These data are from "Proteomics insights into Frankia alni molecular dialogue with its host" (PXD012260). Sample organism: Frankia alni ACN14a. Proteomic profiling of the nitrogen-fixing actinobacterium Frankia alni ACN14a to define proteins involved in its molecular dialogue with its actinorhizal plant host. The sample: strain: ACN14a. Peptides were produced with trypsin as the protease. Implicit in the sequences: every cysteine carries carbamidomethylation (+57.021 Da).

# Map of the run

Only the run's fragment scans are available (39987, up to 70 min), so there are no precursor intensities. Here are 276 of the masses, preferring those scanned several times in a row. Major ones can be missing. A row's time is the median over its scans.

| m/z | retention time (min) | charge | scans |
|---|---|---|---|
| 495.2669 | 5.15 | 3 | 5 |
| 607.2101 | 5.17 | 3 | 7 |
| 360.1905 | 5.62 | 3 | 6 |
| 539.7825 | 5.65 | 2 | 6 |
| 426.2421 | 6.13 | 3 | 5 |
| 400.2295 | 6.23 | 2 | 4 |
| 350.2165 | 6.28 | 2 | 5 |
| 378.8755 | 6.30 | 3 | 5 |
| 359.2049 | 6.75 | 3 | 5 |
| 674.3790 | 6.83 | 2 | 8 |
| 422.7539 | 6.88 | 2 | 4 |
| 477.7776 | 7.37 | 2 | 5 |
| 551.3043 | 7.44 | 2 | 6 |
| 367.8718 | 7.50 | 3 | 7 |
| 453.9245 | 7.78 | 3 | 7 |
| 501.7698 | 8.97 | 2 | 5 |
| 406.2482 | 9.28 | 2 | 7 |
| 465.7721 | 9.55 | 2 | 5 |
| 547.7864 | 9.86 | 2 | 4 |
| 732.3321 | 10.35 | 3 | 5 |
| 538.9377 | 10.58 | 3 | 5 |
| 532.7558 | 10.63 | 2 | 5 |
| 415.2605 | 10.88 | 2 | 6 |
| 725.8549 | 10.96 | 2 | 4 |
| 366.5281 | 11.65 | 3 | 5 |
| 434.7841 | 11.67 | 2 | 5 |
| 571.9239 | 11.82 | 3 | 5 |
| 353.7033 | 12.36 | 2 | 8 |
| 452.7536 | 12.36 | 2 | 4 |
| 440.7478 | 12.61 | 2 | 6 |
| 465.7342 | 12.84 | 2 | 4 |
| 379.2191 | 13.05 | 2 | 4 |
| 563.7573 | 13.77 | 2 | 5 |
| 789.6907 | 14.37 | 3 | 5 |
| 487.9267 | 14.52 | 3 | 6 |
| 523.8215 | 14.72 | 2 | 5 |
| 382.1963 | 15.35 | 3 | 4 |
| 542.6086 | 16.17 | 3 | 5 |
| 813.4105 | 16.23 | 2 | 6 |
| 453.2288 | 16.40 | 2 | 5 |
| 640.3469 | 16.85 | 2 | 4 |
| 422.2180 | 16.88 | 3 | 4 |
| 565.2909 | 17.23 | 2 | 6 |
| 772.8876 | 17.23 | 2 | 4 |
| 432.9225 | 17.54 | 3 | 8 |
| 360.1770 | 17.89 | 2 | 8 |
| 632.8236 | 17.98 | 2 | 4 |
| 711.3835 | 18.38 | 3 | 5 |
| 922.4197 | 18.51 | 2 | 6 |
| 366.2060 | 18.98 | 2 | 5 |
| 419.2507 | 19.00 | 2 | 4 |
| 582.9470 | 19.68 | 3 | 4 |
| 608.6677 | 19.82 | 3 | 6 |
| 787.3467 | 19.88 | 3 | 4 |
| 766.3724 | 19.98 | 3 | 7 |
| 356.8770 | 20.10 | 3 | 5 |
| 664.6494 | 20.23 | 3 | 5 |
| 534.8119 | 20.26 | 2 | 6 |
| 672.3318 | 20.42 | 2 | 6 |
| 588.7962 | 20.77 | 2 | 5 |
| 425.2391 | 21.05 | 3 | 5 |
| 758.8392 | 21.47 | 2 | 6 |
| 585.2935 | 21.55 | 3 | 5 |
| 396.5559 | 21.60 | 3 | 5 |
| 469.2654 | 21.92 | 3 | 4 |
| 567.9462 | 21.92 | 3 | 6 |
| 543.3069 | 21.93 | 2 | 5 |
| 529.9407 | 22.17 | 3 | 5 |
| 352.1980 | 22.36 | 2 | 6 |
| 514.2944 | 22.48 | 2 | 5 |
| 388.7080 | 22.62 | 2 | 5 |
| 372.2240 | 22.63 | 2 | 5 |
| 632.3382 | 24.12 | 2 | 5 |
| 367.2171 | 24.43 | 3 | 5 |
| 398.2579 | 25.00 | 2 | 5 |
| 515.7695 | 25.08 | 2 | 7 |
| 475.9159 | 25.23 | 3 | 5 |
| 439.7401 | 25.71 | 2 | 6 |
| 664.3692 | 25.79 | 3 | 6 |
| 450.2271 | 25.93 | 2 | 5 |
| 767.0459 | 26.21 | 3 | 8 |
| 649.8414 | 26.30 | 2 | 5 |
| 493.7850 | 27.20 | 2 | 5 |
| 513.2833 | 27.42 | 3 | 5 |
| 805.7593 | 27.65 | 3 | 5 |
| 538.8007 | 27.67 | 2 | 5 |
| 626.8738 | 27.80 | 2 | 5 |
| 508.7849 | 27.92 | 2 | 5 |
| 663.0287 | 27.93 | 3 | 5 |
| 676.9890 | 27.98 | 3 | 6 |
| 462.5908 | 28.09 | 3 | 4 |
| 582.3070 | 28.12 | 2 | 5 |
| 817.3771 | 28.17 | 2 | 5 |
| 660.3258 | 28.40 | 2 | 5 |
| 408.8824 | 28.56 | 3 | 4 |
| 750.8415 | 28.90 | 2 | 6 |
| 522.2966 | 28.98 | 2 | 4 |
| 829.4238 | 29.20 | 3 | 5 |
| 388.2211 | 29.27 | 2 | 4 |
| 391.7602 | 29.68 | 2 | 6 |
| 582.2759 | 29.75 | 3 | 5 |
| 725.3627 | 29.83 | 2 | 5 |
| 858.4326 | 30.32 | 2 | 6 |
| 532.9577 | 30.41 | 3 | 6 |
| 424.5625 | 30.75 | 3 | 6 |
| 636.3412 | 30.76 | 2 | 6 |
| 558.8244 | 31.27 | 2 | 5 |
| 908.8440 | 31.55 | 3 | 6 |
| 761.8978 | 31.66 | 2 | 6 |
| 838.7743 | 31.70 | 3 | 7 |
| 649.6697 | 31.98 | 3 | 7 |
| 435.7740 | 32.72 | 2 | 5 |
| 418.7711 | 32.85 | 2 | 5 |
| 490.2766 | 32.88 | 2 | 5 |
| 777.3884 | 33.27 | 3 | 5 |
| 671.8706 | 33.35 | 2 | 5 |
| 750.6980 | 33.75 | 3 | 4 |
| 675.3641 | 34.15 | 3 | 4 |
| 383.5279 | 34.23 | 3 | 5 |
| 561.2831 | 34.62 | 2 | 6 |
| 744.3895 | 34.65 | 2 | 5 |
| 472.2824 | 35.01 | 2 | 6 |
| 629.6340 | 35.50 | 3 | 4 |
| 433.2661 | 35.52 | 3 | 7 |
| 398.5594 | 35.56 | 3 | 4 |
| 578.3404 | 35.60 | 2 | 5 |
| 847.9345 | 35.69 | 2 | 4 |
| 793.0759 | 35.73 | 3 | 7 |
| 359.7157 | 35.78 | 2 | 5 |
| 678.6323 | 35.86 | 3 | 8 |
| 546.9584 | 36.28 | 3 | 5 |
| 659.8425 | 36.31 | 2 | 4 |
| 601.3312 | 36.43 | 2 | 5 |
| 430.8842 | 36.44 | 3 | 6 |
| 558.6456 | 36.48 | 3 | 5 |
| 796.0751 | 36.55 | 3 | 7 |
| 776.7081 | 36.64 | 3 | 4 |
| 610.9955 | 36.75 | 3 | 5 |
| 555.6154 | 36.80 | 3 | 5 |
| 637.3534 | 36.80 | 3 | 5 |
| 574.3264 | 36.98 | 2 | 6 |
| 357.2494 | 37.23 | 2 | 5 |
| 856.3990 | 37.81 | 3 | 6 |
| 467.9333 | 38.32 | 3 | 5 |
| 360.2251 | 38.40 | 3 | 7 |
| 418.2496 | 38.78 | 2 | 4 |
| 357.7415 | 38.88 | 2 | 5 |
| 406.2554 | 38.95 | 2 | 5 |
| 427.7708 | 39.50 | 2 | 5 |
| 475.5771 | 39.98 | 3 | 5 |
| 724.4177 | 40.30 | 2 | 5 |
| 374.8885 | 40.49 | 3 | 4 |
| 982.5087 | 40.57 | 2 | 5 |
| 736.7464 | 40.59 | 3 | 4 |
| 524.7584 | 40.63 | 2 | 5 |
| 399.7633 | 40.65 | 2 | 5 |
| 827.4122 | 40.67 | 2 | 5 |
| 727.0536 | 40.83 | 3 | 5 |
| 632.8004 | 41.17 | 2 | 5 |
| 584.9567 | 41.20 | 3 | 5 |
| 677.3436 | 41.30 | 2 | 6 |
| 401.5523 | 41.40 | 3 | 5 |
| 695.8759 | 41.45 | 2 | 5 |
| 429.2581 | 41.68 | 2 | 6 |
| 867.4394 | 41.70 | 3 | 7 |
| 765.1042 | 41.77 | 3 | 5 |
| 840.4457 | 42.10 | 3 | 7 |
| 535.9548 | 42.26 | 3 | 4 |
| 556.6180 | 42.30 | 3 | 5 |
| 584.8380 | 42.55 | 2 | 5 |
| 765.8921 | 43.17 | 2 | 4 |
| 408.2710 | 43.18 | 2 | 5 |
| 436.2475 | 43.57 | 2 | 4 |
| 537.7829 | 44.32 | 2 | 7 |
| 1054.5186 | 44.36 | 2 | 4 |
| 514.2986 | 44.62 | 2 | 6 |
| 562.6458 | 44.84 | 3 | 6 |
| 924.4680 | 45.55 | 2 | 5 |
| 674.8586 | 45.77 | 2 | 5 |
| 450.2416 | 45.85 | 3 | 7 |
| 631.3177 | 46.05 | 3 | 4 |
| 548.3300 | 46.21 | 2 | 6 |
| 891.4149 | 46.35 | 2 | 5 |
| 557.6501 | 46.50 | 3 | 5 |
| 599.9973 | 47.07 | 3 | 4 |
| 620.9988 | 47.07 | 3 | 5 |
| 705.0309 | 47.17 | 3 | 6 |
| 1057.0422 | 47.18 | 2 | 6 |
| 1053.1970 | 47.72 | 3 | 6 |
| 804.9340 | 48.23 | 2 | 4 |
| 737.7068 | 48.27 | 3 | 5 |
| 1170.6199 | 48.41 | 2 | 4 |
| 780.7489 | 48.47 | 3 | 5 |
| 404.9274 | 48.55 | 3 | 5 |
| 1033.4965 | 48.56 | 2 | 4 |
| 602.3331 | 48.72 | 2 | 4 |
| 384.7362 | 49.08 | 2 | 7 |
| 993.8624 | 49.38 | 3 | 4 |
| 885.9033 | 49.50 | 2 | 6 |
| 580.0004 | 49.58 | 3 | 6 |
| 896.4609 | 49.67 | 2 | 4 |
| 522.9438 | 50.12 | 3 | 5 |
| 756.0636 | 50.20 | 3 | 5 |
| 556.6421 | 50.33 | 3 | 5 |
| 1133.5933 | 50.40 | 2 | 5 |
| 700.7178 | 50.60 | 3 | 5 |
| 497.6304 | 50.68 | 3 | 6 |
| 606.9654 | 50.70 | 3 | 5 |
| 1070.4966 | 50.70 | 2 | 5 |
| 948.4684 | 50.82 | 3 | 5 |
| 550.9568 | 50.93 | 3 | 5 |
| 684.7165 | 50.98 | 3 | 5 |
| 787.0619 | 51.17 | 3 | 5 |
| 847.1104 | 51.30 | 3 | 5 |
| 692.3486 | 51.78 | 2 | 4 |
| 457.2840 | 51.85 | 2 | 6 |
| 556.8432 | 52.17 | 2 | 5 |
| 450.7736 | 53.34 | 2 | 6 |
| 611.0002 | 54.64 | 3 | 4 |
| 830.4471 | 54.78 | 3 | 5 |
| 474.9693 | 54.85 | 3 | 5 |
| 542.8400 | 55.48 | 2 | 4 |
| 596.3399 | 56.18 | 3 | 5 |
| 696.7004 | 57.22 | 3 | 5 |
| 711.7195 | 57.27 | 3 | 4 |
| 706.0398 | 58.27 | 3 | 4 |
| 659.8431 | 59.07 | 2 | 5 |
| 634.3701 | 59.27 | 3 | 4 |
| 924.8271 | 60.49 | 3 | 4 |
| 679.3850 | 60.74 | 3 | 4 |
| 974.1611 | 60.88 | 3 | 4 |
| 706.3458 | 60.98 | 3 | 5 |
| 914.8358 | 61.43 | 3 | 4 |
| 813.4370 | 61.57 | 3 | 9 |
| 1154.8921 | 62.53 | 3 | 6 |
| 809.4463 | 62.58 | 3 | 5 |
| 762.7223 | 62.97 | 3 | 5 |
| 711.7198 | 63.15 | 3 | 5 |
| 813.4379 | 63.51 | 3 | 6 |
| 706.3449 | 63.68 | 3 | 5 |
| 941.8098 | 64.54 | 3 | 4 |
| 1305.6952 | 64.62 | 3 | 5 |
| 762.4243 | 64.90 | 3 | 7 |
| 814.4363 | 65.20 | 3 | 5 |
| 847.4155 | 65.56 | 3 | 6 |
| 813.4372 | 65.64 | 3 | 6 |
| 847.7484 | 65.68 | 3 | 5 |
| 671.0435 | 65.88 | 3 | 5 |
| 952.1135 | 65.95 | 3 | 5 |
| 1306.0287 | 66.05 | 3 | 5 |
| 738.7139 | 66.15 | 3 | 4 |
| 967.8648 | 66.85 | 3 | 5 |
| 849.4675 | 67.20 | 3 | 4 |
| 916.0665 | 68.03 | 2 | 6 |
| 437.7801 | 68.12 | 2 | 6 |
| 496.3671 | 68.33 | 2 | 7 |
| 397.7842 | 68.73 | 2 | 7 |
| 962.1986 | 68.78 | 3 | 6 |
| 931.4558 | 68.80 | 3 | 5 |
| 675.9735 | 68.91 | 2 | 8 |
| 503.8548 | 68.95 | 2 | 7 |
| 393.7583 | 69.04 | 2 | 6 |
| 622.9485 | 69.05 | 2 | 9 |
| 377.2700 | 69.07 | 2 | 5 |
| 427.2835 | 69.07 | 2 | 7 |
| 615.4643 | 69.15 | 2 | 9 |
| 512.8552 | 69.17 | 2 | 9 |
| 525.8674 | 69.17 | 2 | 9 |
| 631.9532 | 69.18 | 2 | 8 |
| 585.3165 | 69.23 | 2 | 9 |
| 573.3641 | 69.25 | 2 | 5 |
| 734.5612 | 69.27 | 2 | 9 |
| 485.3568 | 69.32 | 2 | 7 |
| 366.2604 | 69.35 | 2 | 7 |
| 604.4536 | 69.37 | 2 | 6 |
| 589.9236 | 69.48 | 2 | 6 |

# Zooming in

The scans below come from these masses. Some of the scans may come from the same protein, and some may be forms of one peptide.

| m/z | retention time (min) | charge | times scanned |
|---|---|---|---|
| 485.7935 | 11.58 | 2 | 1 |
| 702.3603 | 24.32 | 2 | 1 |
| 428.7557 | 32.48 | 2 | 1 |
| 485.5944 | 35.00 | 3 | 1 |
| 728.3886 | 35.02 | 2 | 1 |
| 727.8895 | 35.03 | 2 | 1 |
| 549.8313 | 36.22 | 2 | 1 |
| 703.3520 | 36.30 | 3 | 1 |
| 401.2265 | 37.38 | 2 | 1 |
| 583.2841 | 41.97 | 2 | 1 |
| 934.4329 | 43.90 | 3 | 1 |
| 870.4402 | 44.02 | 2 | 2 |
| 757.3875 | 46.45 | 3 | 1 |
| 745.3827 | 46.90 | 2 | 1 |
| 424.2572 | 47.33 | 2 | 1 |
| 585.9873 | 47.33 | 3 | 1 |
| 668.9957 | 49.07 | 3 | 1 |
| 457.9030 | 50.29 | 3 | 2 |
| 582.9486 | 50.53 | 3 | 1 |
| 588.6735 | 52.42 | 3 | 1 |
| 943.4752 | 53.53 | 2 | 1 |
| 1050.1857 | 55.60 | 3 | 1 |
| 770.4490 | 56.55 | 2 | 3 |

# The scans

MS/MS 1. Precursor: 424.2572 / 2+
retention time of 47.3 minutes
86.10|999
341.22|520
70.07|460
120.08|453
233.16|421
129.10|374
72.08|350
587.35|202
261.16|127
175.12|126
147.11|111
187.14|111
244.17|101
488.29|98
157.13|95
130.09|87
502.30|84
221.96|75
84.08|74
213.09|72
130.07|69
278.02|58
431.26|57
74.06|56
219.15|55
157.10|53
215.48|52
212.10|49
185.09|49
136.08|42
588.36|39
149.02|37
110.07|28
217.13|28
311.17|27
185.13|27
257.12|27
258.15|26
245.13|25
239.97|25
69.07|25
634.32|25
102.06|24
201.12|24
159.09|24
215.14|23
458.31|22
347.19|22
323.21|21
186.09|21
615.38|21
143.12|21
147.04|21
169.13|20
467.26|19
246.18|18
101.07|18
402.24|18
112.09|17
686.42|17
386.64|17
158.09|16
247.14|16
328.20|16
ID: IFVFPPK (high, 99%)
Protein: Glutamate synthase, large subunit (gltB, Q0RFY3)
Matched peaks: 147.11 is y1, 244.17 is y2, 341.22 is y3, 488.29 is y4, 587.35 is y5, 261.16 is b2, 129.10 is y1-H2O, 130.09 is y1-NH3, 323.21 is y3-H2O, 233.16 is a2, 217.13 is internal FP-CO, 219.15 is internal FV-CO, 245.13 is internal FP, 247.14 is internal FV, 70.07 is imm(P), 72.08 is imm(V), 84.08 is imm(K-NH3), 86.10 is imm(L/I), 120.08 is imm(F)

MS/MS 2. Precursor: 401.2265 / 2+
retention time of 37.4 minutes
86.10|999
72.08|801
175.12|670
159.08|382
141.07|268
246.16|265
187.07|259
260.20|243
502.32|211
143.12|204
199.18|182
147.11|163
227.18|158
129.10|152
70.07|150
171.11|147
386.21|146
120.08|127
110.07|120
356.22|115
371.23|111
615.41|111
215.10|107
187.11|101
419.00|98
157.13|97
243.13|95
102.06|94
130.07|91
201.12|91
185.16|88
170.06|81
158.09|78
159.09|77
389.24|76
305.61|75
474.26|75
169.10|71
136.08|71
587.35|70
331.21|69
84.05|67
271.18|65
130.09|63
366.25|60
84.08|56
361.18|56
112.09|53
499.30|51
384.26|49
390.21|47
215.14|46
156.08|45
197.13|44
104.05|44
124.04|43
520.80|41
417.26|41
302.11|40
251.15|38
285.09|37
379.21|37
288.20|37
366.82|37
ID: VDLLDAR (high, 99%)
Protein: Glutamate synthase, large subunit (gltB, Q0RFY3)
Matched peaks: 175.12 is y1, 246.16 is y2, 361.18 is y3, 474.26 is y4, 587.35 is y5, 215.10 is b2, 158.09 is y1-NH3, 187.11 is a2, 72.08 is imm(V), 86.10 is imm(L/I), 112.09 is imm(R-NH3)

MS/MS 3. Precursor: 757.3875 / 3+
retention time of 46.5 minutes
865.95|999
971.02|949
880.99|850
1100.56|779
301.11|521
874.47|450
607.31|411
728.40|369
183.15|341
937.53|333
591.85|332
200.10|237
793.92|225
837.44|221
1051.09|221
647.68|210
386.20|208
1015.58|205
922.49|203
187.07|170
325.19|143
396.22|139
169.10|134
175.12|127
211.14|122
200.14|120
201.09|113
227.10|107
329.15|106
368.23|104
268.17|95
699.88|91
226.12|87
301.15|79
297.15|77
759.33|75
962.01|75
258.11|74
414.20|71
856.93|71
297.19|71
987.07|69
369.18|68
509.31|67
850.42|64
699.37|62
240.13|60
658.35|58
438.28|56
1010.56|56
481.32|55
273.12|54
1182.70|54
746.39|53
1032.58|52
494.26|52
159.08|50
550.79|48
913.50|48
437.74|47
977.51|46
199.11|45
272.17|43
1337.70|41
ID: AGAEPIGSMGTDTPVAVLSSRPR as its M+1 isotope (fairly high, 90%)
Protein: Glutamate synthase, large subunit (gltB, Q0RFY3)
Matched peaks: 175.12 is y1, 272.17 is y2, 1182.70 is y11, 591.85 is y11²⁺, 699.88 is y13²⁺, 728.40 is y14²⁺, 793.92 is y15²⁺, 837.44 is y16²⁺, 865.95 is y17²⁺, 922.49 is y18²⁺, 971.02 is y19²⁺, 200.10 is b3, 329.15 is b4, 856.93 is y17-H2O²⁺, 962.01 is y19-H2O²⁺, 301.15 is a4, 258.11 is internal GAE, 268.17 is internal PIG

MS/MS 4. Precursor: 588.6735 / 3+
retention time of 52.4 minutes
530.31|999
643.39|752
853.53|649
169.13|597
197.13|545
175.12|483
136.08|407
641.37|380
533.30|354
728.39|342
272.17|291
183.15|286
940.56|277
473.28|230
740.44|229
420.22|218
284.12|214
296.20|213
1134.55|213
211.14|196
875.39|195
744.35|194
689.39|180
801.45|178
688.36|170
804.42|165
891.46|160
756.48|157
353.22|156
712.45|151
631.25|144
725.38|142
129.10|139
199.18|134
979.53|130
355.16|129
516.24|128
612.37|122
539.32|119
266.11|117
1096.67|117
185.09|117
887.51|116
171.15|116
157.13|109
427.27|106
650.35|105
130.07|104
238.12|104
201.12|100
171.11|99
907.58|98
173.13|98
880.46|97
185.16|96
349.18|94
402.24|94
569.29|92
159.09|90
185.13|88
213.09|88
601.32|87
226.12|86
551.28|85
ID: ETAAPVVGVSPIIGGAAVR (high, 99%)
Protein: 2-phospho-L-lactate transferase (FRAAL1260, Q0RR99)
Matched peaks: 175.12 is y1, 473.28 is y5, 530.31 is y6, 643.39 is y7, 756.48 is y8, 853.53 is y9, 427.27 is y9²⁺, 940.56 is y10, 569.29 is b6, 725.38 is b8, 213.09 is b2-H2O, 284.12 is b3-H2O, 355.16 is b4-H2O, 551.28 is b6-H2O, 650.35 is b7-H2O, 296.20 is internal PVV, 353.22 is internal PVVG, 539.32 is internal PVVGVS
Another precursor seems to contribute: RIDLTEYADGVLASSR (3+, m/z 589.31): 349.18 is y3, 420.22 is y4, 533.30 is y5, 728.39 is b6, 804.42 is y8, 891.46 is b7, 1134.55 is b10

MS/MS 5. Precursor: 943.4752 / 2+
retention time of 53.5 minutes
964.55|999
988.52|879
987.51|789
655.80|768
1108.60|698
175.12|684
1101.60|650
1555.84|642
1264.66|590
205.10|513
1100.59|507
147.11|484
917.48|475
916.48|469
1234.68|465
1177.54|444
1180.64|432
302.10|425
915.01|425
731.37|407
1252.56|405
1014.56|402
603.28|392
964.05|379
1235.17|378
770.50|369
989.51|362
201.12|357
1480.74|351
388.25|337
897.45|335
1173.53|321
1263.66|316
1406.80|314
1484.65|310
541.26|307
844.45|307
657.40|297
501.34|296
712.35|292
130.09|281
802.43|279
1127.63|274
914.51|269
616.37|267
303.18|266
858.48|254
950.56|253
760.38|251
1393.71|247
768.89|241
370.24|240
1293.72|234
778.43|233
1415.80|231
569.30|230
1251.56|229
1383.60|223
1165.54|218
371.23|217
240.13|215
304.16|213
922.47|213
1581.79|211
ID: FGVTSEYLANADDIQIK as its M+2 isotope (high, 99%)
Protein: Glutamate synthase, large subunit (gltB, Q0RFY3)
Matched peaks: 147.11 is y1, 388.25 is y3, 501.34 is y4, 616.37 is y5, 802.43 is y7, 916.48 is y8, 987.51 is y9, 1100.59 is y10, 1263.66 is y11, 205.10 is b2, 304.16 is b3, 897.45 is b8, 1383.60 is b13, 130.09 is y1-NH3, 370.24 is y3-H2O, 371.23 is y3-NH3, 731.37 is y13-H2O²⁺, 603.28 is b6-H2O, 1251.56 is b12-NH3, 302.10 is internal ADD, 917.48 is y8 isotope, 988.52 is y9 isotope, 1101.60 is y10 isotope, 1252.56 is b12-NH3 isotope, 1264.66 is y11 isotope

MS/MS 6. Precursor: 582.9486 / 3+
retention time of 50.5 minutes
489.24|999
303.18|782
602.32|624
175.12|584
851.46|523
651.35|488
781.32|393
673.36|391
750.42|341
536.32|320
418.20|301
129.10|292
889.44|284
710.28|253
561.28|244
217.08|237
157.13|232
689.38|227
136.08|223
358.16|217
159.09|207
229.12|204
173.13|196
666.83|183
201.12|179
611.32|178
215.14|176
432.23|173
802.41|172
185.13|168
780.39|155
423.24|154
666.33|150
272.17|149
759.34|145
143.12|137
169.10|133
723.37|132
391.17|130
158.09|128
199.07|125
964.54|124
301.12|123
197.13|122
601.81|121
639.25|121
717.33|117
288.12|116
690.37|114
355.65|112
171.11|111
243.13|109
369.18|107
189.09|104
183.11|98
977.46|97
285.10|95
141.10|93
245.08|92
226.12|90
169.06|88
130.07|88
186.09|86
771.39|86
ID: LDEICAGVSEAIADGAR (high, 99%)
Protein: Glutamate synthase, large subunit (gltB, Q0RFY3)
Matched peaks: 175.12 is y1, 303.18 is y3, 418.20 is y4, 489.24 is y5, 602.32 is y6, 673.36 is y7, 802.41 is y8, 889.44 is y9, 229.12 is b2, 358.16 is b3, 759.34 is b7, 158.09 is y1-NH3, 201.12 is a2, 288.12 is internal SEA
Another precursor seems to contribute: M[+15.9949]HGPAEAALTVDLFTR (3+, m/z 582.29): 285.10 is b2, 423.24 is y3, 536.32 is y4, 639.25 is b6, 651.35 is y5, 750.42 is y6, 851.46 is y7, 964.54 is y8

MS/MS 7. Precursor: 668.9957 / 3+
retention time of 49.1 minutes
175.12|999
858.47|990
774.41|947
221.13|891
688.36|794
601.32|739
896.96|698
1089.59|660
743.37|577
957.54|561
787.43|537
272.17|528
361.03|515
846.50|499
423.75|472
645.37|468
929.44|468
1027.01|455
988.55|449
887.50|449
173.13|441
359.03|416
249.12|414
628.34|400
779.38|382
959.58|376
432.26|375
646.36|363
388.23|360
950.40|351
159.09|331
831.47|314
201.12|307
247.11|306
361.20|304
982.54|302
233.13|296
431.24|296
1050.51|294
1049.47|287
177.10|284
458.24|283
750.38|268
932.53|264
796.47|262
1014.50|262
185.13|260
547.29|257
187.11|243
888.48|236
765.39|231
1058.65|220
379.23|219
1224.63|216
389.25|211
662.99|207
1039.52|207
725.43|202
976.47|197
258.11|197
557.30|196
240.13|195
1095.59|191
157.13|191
ID: QYDVFQEYTGKVDGLSR (high, 99%)
Protein: Glutamate synthase, large subunit (gltB, Q0RFY3)
Matched peaks: 175.12 is y1, 432.26 is y4, 547.29 is y5, 646.36 is y6, 831.47 is y8, 932.53 is y9, 1095.59 is y10, 1224.63 is y11, 750.38 is y13²⁺, 628.34 is y6-H2O, 662.99 is precursor-H2O³⁺
Another precursor seems to contribute: TFTTLETLANAR (2+, m/z 669.36): 249.12 is b2, 431.24 is y4, 645.37 is y6, 774.41 is y7, 887.50 is y8, 988.55 is y9, 1089.59 is y10

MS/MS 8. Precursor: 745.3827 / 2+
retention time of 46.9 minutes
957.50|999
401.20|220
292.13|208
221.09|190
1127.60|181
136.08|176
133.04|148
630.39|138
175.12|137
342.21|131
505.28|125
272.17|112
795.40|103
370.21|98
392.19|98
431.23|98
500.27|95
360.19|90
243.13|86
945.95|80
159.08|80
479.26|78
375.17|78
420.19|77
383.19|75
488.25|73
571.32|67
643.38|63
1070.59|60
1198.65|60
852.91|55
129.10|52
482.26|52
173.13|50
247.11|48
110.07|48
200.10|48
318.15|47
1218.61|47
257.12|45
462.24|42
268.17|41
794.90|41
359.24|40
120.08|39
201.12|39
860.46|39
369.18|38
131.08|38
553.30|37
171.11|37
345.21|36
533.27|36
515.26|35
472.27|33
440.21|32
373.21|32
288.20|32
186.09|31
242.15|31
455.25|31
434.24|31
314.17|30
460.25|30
ID: YGAAGLPDDTIQLR (high, 99%)
Protein: Glutamate synthase, large subunit (gltB, Q0RFY3)
Matched peaks: 175.12 is y1, 288.20 is y2, 630.39 is y5, 860.46 is y7, 957.50 is y8, 479.26 is y8²⁺, 1070.59 is y9, 1127.60 is y10, 1198.65 is y11, 221.09 is b2, 292.13 is b3, 420.19 is b5, 533.27 is b6, 515.26 is b6-H2O, 392.19 is a5, 505.28 is a6, 171.11 is internal GL, 200.10 is internal GAA, 242.15 is internal IQ, 257.12 is internal GAAG, 268.17 is internal GLP, 383.19 is internal GLPD, 136.08 is imm(Y)

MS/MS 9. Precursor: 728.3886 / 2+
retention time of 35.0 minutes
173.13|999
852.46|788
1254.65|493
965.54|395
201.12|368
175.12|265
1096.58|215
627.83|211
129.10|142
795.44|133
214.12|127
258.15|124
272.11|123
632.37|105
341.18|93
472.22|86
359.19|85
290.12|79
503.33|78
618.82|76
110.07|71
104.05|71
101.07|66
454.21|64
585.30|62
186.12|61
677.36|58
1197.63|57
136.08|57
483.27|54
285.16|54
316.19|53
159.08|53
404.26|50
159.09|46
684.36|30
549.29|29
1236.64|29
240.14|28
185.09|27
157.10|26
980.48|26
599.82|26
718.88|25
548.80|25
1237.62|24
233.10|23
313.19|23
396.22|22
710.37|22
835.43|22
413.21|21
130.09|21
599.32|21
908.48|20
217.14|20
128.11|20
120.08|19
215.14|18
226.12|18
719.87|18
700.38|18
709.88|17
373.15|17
ID: TVGTMLGYEVTKR as its M+1 isotope (high, 99%)
Protein: Glutamate synthase, large subunit (gltB, Q0RFY3)
Matched peaks: 175.12 is y1, 404.26 is y3, 503.33 is y4, 632.37 is y5, 795.44 is y6, 852.46 is y7, 965.54 is y8, 483.27 is y8²⁺, 1096.58 is y9, 548.80 is y9²⁺, 1197.63 is y10, 599.32 is y10²⁺, 1254.65 is y11, 627.83 is y11²⁺, 677.36 is y12²⁺, 201.12 is b2, 258.15 is b3, 359.19 is b4, 835.43 is y7-NH3, 1236.64 is y11-H2O, 1237.62 is y11-NH3, 618.82 is y11-H2O²⁺, 240.14 is b3-H2O, 341.18 is b4-H2O, 472.22 is b5-H2O, 585.30 is b6-H2O, 173.13 is a2, 718.88 is precursor-H2O²⁺, 129.10 is internal VG-CO, 157.10 is internal VG, 159.08 is internal GT, 233.10 is internal TM, 272.11 is internal GTM-H2O, 290.12 is internal GTM, 104.05 is imm(M), 136.08 is imm(Y), 599.82 is y10²⁺ isotope

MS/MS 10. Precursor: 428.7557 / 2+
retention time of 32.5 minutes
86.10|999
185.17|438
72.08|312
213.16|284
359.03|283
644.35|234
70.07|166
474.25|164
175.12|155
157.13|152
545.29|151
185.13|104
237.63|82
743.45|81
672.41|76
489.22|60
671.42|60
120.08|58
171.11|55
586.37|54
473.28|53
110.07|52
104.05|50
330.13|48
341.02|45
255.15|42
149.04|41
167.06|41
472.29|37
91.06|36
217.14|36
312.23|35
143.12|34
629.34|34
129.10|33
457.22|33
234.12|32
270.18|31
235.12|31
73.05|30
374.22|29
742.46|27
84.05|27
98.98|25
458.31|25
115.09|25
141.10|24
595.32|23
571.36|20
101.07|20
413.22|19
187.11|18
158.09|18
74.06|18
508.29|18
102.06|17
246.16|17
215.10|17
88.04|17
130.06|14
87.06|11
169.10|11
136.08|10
ID: VLVAPMAR (high, 98%)
Protein: Glutamate synthase, large subunit (gltB, Q0RFY3)
Matched peaks: 175.12 is y1, 246.16 is y2, 474.25 is y4, 237.63 is y4²⁺, 545.29 is y5, 644.35 is y6, 213.16 is b2, 312.23 is b3, 158.09 is y1-NH3, 457.22 is y4-NH3, 185.17 is a2, 141.10 is internal AP-CO, 143.12 is internal VA-CO, 169.10 is internal AP, 171.11 is internal VA, 70.07 is imm(P), 72.08 is imm(V), 86.10 is imm(L/I), 104.05 is imm(M)

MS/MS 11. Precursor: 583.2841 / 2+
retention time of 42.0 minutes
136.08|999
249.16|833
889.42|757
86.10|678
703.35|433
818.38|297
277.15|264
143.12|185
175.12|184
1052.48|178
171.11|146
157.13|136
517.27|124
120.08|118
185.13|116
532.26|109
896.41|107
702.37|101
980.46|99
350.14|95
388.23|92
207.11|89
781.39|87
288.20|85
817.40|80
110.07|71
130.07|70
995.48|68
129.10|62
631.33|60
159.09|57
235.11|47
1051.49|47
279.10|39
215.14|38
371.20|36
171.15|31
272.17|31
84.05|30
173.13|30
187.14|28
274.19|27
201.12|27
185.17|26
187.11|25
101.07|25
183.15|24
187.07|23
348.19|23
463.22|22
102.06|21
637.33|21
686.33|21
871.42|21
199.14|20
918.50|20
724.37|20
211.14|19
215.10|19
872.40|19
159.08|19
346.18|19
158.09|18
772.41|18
ID: LYADWENVR (high, 99%)
Protein: Glutamate synthase, large subunit (gltB, Q0RFY3)
Matched peaks: 175.12 is y1, 274.19 is y2, 388.23 is y3, 517.27 is y4, 703.35 is y5, 818.38 is y6, 889.42 is y7, 1052.48 is y8, 277.15 is b2, 348.19 is b3, 463.22 is b4, 158.09 is y1-NH3, 371.20 is y3-NH3, 686.33 is y5-NH3, 249.16 is a2, 159.08 is internal AD-CO, 187.07 is internal AD, 207.11 is internal YA-CO, 235.11 is internal YA, 350.14 is internal YAD, 84.05 is imm(E-H2O), 86.10 is imm(L/I), 102.06 is imm(E), 136.08 is imm(Y), 159.09 is imm(W)

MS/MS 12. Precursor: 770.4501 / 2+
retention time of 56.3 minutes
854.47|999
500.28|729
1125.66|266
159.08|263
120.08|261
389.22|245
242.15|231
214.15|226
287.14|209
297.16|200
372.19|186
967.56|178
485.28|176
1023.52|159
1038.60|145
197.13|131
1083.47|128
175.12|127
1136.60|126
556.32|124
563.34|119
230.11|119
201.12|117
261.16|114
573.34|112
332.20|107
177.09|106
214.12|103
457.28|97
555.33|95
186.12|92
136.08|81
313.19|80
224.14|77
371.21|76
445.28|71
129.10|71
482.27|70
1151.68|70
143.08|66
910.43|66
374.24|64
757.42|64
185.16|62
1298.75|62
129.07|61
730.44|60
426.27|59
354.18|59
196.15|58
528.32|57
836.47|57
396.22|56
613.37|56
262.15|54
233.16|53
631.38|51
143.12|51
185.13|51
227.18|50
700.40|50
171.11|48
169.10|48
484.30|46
ID: QLFLALPGSLPGAGAK (high, 99%)
Protein: Glutamate synthase, large subunit (gltB, Q0RFY3)
Matched peaks: 500.28 is y6, 613.37 is y7, 700.40 is y8, 757.42 is y9, 854.47 is y10, 967.56 is y11, 1038.60 is y12, 1151.68 is y13, 1298.75 is y14, 242.15 is b2, 389.22 is b3, 573.34 is b5, 129.10 is y1-H2O, 201.12 is y2-NH3, 836.47 is y10-H2O, 224.14 is b2-H2O, 371.21 is b3-H2O, 372.19 is b3-NH3, 485.28 is b4-NH3, 555.33 is b5-H2O, 556.32 is b5-NH3, 214.15 is a2, 129.07 is internal GA, 185.13 is internal LA, 233.16 is internal LF-CO, 261.16 is internal LF, 332.20 is internal FLA, 354.18 is internal PGAGA, 374.24 is internal LFL, 445.28 is internal LFLA, 120.08 is imm(F)

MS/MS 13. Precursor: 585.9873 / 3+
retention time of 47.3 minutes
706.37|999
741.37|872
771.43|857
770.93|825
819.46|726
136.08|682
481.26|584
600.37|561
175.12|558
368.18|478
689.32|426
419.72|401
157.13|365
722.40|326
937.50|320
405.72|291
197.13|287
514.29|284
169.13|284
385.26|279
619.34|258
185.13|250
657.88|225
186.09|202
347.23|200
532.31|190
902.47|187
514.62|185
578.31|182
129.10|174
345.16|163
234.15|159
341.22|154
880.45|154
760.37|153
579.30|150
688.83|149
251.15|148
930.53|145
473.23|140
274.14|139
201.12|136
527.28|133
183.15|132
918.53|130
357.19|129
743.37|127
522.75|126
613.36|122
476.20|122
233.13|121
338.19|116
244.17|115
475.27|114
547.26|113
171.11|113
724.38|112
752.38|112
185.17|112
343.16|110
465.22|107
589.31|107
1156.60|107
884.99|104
ID: MVHLPYPVISSGQLSK (high, 99%)
Protein: Glutamate synthase, large subunit (gltB, Q0RFY3)
Matched peaks: 234.15 is y2, 347.23 is y3, 532.31 is y5, 619.34 is y6, 706.37 is y7, 819.46 is y8, 918.53 is y9, 368.18 is b3, 481.26 is b4, 578.31 is b5, 741.37 is b6, 419.72 is b7²⁺, 937.50 is b8, 129.10 is y1-H2O, 136.08 is imm(Y)

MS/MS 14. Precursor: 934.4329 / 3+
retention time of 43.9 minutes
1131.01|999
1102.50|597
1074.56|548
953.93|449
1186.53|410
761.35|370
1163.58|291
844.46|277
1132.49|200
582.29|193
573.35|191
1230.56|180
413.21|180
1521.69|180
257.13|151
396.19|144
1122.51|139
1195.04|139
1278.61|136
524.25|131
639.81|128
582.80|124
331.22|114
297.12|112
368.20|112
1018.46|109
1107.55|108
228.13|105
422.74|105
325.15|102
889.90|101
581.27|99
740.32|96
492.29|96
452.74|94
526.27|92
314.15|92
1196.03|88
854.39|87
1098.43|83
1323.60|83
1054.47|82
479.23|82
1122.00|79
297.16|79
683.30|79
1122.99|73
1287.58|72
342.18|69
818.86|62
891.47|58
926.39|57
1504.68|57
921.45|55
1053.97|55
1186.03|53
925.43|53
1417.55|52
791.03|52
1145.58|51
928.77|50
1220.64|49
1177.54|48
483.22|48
ID: GVANAQGPAEGAAADGADDGFDVGDLERR (high, 99%)
Protein: Glutamate synthase, large subunit (gltB, Q0RFY3)
Matched peaks: 331.22 is y2, 573.35 is y4, 844.46 is y7, 422.74 is y7²⁺, 1163.58 is y10, 582.29 is y10²⁺, 1278.61 is y11, 639.81 is y11²⁺, 1521.69 is y14, 761.35 is y14²⁺, 818.86 is y15²⁺, 854.39 is y16²⁺, 889.90 is y17²⁺, 925.43 is y18²⁺, 953.93 is y19²⁺, 1018.46 is y20²⁺, 1053.97 is y21²⁺, 1102.50 is y22²⁺, 1131.01 is y23²⁺, 1195.04 is y24²⁺, 1230.56 is y25²⁺, 1287.58 is y26²⁺, 228.13 is b3, 342.18 is b4, 413.21 is b5, 1145.58 is y10-H2O, 1504.68 is y14-NH3, 1122.00 is y23-H2O²⁺, 1122.51 is y23-NH3²⁺, 1186.03 is y24-H2O²⁺, 1186.53 is y24-NH3²⁺, 325.15 is b4-NH3, 396.19 is b5-NH3, 524.25 is b6-NH3, 581.27 is b7-NH3, 257.13 is internal ANA, 314.15 is internal NAQ, 1054.47 is y21²⁺ isotope

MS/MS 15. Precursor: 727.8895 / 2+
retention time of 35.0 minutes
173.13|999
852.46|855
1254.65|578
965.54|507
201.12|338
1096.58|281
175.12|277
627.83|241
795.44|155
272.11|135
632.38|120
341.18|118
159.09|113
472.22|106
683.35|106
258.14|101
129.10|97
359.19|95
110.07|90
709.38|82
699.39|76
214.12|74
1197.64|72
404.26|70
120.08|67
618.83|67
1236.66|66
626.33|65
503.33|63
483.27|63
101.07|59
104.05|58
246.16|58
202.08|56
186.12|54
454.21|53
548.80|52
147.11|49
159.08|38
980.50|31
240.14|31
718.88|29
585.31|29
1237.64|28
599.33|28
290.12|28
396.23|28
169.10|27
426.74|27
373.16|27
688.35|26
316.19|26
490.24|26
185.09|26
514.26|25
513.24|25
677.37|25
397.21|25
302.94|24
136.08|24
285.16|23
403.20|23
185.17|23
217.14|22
ID: TVGTMLGYEVTKR (high, 99%)
Protein: Glutamate synthase, large subunit (gltB, Q0RFY3)
Matched peaks: 175.12 is y1, 404.26 is y3, 503.33 is y4, 632.38 is y5, 795.44 is y6, 852.46 is y7, 426.74 is y7²⁺, 965.54 is y8, 483.27 is y8²⁺, 1096.58 is y9, 548.80 is y9²⁺, 1197.64 is y10, 599.33 is y10²⁺, 1254.65 is y11, 627.83 is y11²⁺, 677.37 is y12²⁺, 201.12 is b2, 258.14 is b3, 359.19 is b4, 490.24 is b5, 1236.66 is y11-H2O, 1237.64 is y11-NH3, 618.83 is y11-H2O²⁺, 240.14 is b3-H2O, 341.18 is b4-H2O, 472.22 is b5-H2O, 585.31 is b6-H2O, 173.13 is a2, 718.88 is precursor-H2O²⁺, 159.08 is internal GT, 272.11 is internal GTM-H2O, 290.12 is internal GTM, 403.20 is internal GTML, 104.05 is imm(M), 136.08 is imm(Y)

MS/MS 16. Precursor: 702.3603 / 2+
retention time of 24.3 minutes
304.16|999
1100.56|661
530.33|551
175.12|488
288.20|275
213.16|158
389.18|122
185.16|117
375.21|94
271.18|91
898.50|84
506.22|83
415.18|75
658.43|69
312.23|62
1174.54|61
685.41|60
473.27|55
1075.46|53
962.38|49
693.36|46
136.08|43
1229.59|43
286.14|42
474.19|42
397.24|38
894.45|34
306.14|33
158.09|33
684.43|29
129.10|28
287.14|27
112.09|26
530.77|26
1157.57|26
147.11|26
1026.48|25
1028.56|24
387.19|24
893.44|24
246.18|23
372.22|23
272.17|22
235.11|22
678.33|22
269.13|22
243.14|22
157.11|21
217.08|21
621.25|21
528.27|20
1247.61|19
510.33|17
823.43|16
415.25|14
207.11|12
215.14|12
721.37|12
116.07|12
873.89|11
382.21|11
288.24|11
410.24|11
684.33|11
ID: IVVLSDRDSDER (high, 99%)
Protein: Glutamate synthase, large subunit (gltB, Q0RFY3)
Matched peaks: 175.12 is y1, 304.16 is y2, 506.22 is y4, 621.25 is y5, 389.18 is y6²⁺, 213.16 is b2, 312.23 is b3, 898.50 is b8, 1100.56 is b10, 1229.59 is b11, 157.11 is y1-H2O, 158.09 is y1-NH3, 287.14 is y2-NH3, 962.38 is y8-NH3, 1075.46 is y9-NH3, 1174.54 is y10-NH3, 185.16 is a2, 693.36 is precursor-H2O²⁺, 474.19 is internal SDRD, 112.09 is imm(R-NH3)

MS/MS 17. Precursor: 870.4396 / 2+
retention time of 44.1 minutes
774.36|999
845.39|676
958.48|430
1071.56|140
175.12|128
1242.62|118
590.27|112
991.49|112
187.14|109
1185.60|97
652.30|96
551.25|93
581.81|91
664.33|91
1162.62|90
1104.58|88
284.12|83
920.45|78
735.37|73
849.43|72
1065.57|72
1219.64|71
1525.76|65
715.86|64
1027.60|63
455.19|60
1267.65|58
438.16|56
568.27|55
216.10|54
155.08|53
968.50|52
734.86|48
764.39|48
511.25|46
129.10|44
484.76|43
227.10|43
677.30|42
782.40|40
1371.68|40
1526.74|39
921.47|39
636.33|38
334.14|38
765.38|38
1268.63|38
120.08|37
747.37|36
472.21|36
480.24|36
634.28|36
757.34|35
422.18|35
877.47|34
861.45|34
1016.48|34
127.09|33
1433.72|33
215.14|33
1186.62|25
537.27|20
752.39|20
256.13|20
ID: TLGPEGNLLAPSPASCR (high, 99%)
Protein: Glutamate synthase, large subunit (gltB, Q0RFY3)
Matched peaks: 175.12 is y1, 422.18 is y3, 590.27 is y5, 677.30 is y6, 774.36 is y7, 845.39 is y8, 958.48 is y9, 1071.56 is y10, 1185.60 is y11, 1242.62 is y12, 1371.68 is y13, 734.86 is y14²⁺, 1525.76 is y15, 215.14 is b2, 782.40 is b8, 757.34 is y7-NH3, 480.24 is b5-H2O, 537.27 is b6-H2O, 652.30 is b7-NH3, 764.39 is b8-H2O, 765.38 is b8-NH3, 877.47 is b9-H2O, 187.14 is a2, 861.45 is precursor-H2O²⁺, 127.09 is internal GP-CO, 155.08 is internal GP, 227.10 is internal PE, 256.13 is internal APS, 284.12 is internal GPE, 511.25 is internal PEGNL, 735.37 is y14²⁺ isotope

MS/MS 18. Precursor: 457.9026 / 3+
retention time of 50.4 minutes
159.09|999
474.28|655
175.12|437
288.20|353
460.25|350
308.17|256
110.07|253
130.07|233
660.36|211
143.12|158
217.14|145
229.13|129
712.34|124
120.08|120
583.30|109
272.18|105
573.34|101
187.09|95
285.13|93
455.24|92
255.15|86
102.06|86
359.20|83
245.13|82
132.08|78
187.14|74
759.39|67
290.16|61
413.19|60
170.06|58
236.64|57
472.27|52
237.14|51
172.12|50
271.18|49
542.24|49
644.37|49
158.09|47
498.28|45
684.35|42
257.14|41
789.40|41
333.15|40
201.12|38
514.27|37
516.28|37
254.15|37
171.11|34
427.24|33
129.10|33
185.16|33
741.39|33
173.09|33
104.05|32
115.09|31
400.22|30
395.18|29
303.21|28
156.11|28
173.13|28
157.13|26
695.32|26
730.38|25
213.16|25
ID: AVHFQEWWLR (high, 99%)
Protein: 2-phospho-L-lactate transferase (FRAAL1260, Q0RR99)
Matched peaks: 175.12 is y1, 288.20 is y2, 474.28 is y3, 660.36 is y4, 789.40 is y5, 171.11 is b2, 308.17 is b3, 455.24 is b4, 583.30 is b5, 712.34 is b6, 158.09 is y1-NH3, 271.18 is y2-NH3, 229.13 is y3-NH3²⁺, 290.16 is b3-H2O, 143.12 is a2, 427.24 is a4, 684.35 is a6, 237.14 is internal VH, 257.14 is internal HF-CO, 285.13 is internal HF, 413.19 is internal HFQ, 542.24 is internal HFQE, 102.06 is imm(E), 110.07 is imm(H), 120.08 is imm(F), 159.09 is imm(W)

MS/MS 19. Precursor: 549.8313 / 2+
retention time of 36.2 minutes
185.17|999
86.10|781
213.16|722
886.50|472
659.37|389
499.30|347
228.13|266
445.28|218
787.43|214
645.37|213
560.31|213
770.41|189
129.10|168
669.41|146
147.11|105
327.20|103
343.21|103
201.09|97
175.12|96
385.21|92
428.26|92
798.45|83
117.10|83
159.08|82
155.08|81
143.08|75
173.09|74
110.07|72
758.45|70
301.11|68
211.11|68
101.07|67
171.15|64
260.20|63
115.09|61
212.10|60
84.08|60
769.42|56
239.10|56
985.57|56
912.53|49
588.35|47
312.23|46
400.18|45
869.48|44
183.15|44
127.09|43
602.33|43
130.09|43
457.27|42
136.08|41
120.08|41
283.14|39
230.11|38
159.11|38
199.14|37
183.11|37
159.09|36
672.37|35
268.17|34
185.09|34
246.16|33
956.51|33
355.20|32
ID: IVVQVDGQLK (high, 99%)
Protein: Glutamate synthase, large subunit (gltB, Q0RFY3)
Matched peaks: 147.11 is y1, 260.20 is y2, 445.28 is y4, 560.31 is y5, 659.37 is y6, 787.43 is y7, 886.50 is y8, 985.57 is y9, 213.16 is b2, 312.23 is b3, 129.10 is y1-H2O, 130.09 is y1-NH3, 769.42 is y7-H2O, 770.41 is y7-NH3, 385.21 is y7-H2O²⁺, 869.48 is y8-NH3, 185.17 is a2, 171.15 is internal VV-CO, 199.14 is internal VV, 228.13 is internal VQ, 301.11 is internal DGQ, 327.20 is internal VVQ, 84.08 is imm(K-NH3), 86.10 is imm(L/I), 101.07 is imm(Q)

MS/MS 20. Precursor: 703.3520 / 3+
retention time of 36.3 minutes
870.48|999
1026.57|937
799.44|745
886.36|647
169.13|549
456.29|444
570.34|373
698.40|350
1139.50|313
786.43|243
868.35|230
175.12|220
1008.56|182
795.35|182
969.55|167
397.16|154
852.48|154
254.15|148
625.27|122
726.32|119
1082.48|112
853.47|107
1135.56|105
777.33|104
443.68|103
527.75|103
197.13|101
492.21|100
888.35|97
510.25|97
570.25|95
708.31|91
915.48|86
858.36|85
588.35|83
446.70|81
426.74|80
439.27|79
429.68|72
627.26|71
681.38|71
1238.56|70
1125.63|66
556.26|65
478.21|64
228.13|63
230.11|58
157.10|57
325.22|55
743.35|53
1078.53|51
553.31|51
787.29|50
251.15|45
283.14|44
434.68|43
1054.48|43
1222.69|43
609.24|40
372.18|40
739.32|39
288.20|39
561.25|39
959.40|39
ID: VCHLDTCPVGVATQNPALR (high, 99%)
Protein: Glutamate synthase, large subunit (gltB, Q0RFY3)
Matched peaks: 175.12 is y1, 288.20 is y2, 456.29 is y4, 570.34 is y5, 698.40 is y6, 799.44 is y7, 870.48 is y8, 969.55 is y9, 1026.57 is y10, 1125.63 is y11, 1222.69 is y12, 397.16 is b3, 510.25 is b4, 625.27 is b5, 726.32 is b6, 886.36 is b7, 443.68 is b7²⁺, 492.21 is b8²⁺, 1082.48 is b9, 1139.50 is b10, 570.25 is b10²⁺, 1238.56 is b11, 439.27 is y4-NH3, 553.31 is y5-NH3, 852.48 is y8-H2O, 426.74 is y8-H2O²⁺, 1008.56 is y10-H2O, 708.31 is b6-H2O, 868.35 is b7-H2O, 434.68 is b7-H2O²⁺, 561.25 is b10-H2O²⁺, 858.36 is a7, 1054.48 is a9, 157.10 is internal VG, 169.13 is internal PV-CO, 197.13 is internal PV, 228.13 is internal GVA, 230.11 is internal TQ, 251.15 is internal HL, 254.15 is internal PVG, 283.14 is internal NPA
Another precursor seems to contribute: AAQGYEPVALCAR (2+, m/z 703.35): 786.43 is y7, 915.48 is y8, 1078.53 is y9, 1135.56 is y10

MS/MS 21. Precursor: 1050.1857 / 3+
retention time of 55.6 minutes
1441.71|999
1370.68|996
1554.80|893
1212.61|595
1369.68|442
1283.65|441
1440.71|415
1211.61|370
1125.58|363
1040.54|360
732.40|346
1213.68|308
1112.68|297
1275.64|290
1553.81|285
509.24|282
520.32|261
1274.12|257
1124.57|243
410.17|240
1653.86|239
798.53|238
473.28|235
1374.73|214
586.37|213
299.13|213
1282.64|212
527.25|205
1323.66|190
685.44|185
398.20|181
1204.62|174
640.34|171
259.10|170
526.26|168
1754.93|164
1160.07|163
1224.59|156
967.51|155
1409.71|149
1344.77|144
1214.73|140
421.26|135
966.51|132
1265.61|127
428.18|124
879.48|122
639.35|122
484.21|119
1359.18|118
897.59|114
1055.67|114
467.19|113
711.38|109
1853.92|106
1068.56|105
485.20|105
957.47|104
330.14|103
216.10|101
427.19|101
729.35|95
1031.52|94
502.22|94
ID: NSGATAVVEGVGDHGCEYMTGGTVLVLGAIGR as its M+1 isotope (high, 99%)
Protein: Glutamate synthase, large subunit (gltB, Q0RFY3)
Matched peaks: 473.28 is y5, 586.37 is y6, 685.44 is y7, 897.59 is y9, 1055.67 is y11, 1112.68 is y12, 1344.77 is y14, 1853.92 is y18, 1160.07 is y23²⁺, 1224.59 is y24²⁺, 1274.12 is y25²⁺, 1323.66 is y26²⁺, 1359.18 is y27²⁺, 1409.71 is y28²⁺, 259.10 is b3, 330.14 is b4, 502.22 is b6, 1265.61 is y25-NH3²⁺, 484.21 is b6-H2O, 485.20 is b6-NH3, 216.10 is internal SGA

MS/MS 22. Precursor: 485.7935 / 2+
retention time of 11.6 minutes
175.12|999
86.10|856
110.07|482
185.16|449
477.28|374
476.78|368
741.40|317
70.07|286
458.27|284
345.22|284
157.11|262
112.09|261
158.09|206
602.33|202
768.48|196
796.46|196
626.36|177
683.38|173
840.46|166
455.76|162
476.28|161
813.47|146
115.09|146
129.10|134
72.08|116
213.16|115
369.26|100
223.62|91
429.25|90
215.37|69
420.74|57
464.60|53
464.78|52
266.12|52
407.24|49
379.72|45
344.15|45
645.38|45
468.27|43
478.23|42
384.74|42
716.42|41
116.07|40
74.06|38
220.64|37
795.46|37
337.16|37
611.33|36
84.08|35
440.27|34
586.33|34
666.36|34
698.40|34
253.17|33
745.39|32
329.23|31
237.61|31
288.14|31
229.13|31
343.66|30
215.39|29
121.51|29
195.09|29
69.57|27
ID: IVRQEGLR (high, 99%)
Protein: Glutamate synthase, large subunit (gltB, Q0RFY3)
Matched peaks: 175.12 is y1, 345.22 is y3, 602.33 is y5, 379.72 is y6²⁺, 429.25 is y7²⁺, 213.16 is b2, 369.26 is b3, 626.36 is b5, 683.38 is b6, 796.46 is b7, 157.11 is y1-H2O, 158.09 is y1-NH3, 741.40 is y6-NH3, 840.46 is y7-NH3, 420.74 is y7-NH3²⁺, 666.36 is b6-NH3, 185.16 is a2, 768.48 is a7, 477.28 is precursor-NH3²⁺, 72.08 is imm(V), 86.10 is imm(L/I), 112.09 is imm(R-NH3)

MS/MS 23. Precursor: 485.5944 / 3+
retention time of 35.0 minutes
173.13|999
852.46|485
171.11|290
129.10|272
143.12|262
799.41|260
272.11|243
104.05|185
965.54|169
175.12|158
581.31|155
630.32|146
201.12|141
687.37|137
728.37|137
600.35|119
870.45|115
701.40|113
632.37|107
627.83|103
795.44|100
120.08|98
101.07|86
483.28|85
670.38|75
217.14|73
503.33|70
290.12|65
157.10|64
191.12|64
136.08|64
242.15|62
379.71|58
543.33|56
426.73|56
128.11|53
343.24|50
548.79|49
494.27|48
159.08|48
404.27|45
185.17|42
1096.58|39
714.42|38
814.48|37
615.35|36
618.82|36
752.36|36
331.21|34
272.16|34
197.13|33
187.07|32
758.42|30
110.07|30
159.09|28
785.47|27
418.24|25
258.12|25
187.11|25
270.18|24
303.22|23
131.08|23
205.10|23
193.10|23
The same neutral mass as scan 15, at another charge and at about the same time. The peaks in common include that scan's y6, y7, y7²⁺, y8, y8²⁺, y9, y9²⁺ and y11²⁺.
ID: TVGTMLGYEVTKR (high, 99%)
Protein: Glutamate synthase, large subunit (gltB, Q0RFY3)
Matched peaks: 175.12 is y1, 303.22 is y2, 404.27 is y3, 503.33 is y4, 632.37 is y5, 795.44 is y6, 852.46 is y7, 426.73 is y7²⁺, 965.54 is y8, 483.28 is y8²⁺, 1096.58 is y9, 548.79 is y9²⁺, 627.83 is y11²⁺, 201.12 is b2, 618.82 is y11-H2O²⁺, 173.13 is a2, 129.10 is internal VG-CO, 131.08 is internal GT-CO, 157.10 is internal VG, 159.08 is internal GT, 272.11 is internal GTM-H2O, 290.12 is internal GTM, 104.05 is imm(M), 136.08 is imm(Y)
Another precursor seems to contribute: VAAFSYGVR (2+, m/z 485.26): 171.11 is b2, 242.15 is b3, 331.21 is y3, 494.27 is y4, 581.31 is y5, 728.37 is y6, 799.41 is y7, 870.45 is y8

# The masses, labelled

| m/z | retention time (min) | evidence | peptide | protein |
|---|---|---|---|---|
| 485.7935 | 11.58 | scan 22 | IVRQEGLR | gltB |
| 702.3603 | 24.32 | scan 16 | IVVLSDRDSDER | gltB |
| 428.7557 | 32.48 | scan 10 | VLVAPMAR | gltB |
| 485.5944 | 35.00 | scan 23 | TVGTMLGYEVTKR | gltB |
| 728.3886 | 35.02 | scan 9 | TVGTMLGYEVTKR as its M+1 isotope | gltB |
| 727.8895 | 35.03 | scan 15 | TVGTMLGYEVTKR | gltB |
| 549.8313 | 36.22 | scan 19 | IVVQVDGQLK | gltB |
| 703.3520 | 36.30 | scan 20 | VCHLDTCPVGVATQNPALR | gltB |
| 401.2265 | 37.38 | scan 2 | VDLLDAR | gltB |
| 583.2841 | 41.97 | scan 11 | LYADWENVR | gltB |
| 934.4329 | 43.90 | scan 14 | GVANAQGPAEGAAADGADDGFDVGDLERR | gltB |
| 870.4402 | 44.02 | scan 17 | TLGPEGNLLAPSPASCR | gltB |
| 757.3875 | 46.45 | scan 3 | AGAEPIGSMGTDTPVAVLSSRPR as its M+1 isotope | gltB |
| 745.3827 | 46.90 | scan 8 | YGAAGLPDDTIQLR | gltB |
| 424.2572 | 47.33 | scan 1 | IFVFPPK | gltB |
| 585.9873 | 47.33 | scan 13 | MVHLPYPVISSGQLSK | gltB |
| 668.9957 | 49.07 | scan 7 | QYDVFQEYTGKVDGLSR | gltB |
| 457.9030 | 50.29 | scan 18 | AVHFQEWWLR | 2-phospho-L-lactate transferase (Q0RR99) |
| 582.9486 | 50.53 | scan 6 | LDEICAGVSEAIADGAR | gltB |
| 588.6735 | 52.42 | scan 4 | ETAAPVVGVSPIIGGAAVR | 2-phospho-L-lactate transferase (Q0RR99) |
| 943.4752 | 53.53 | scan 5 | FGVTSEYLANADDIQIK as its M+2 isotope | gltB |
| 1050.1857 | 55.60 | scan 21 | NSGATAVVEGVGDHGCEYMTGGTVLVLGAIGR as its M+1 isotope | gltB |
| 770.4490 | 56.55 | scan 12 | QLFLALPGSLPGAGAK | gltB |

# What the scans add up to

- Scans 1, 2, 3, 5, 6, 7, 8, 9, 10, 11, 12, 13, 14, 15, 16, 17, 19, 20, 21, 22 and 23: 19 peptides of Glutamate synthase, large subunit (gltB, Q0RFY3). These scans cover residues 109-116, 143-187, 493-523, 555-587, 622-650, 847-863, 959-975, 1109-1118, 1151-1169, 1209-1215, 1287-1313, 1351-1357, 1396-1427 and 1485-1493 of its 1531 residues.
- Scans 4 and 18: 2 peptides of 2-phospho-L-lactate transferase (FRAAL1260, Q0RR99). These scans cover residues 157-166 and 226-244 of its 362 residues.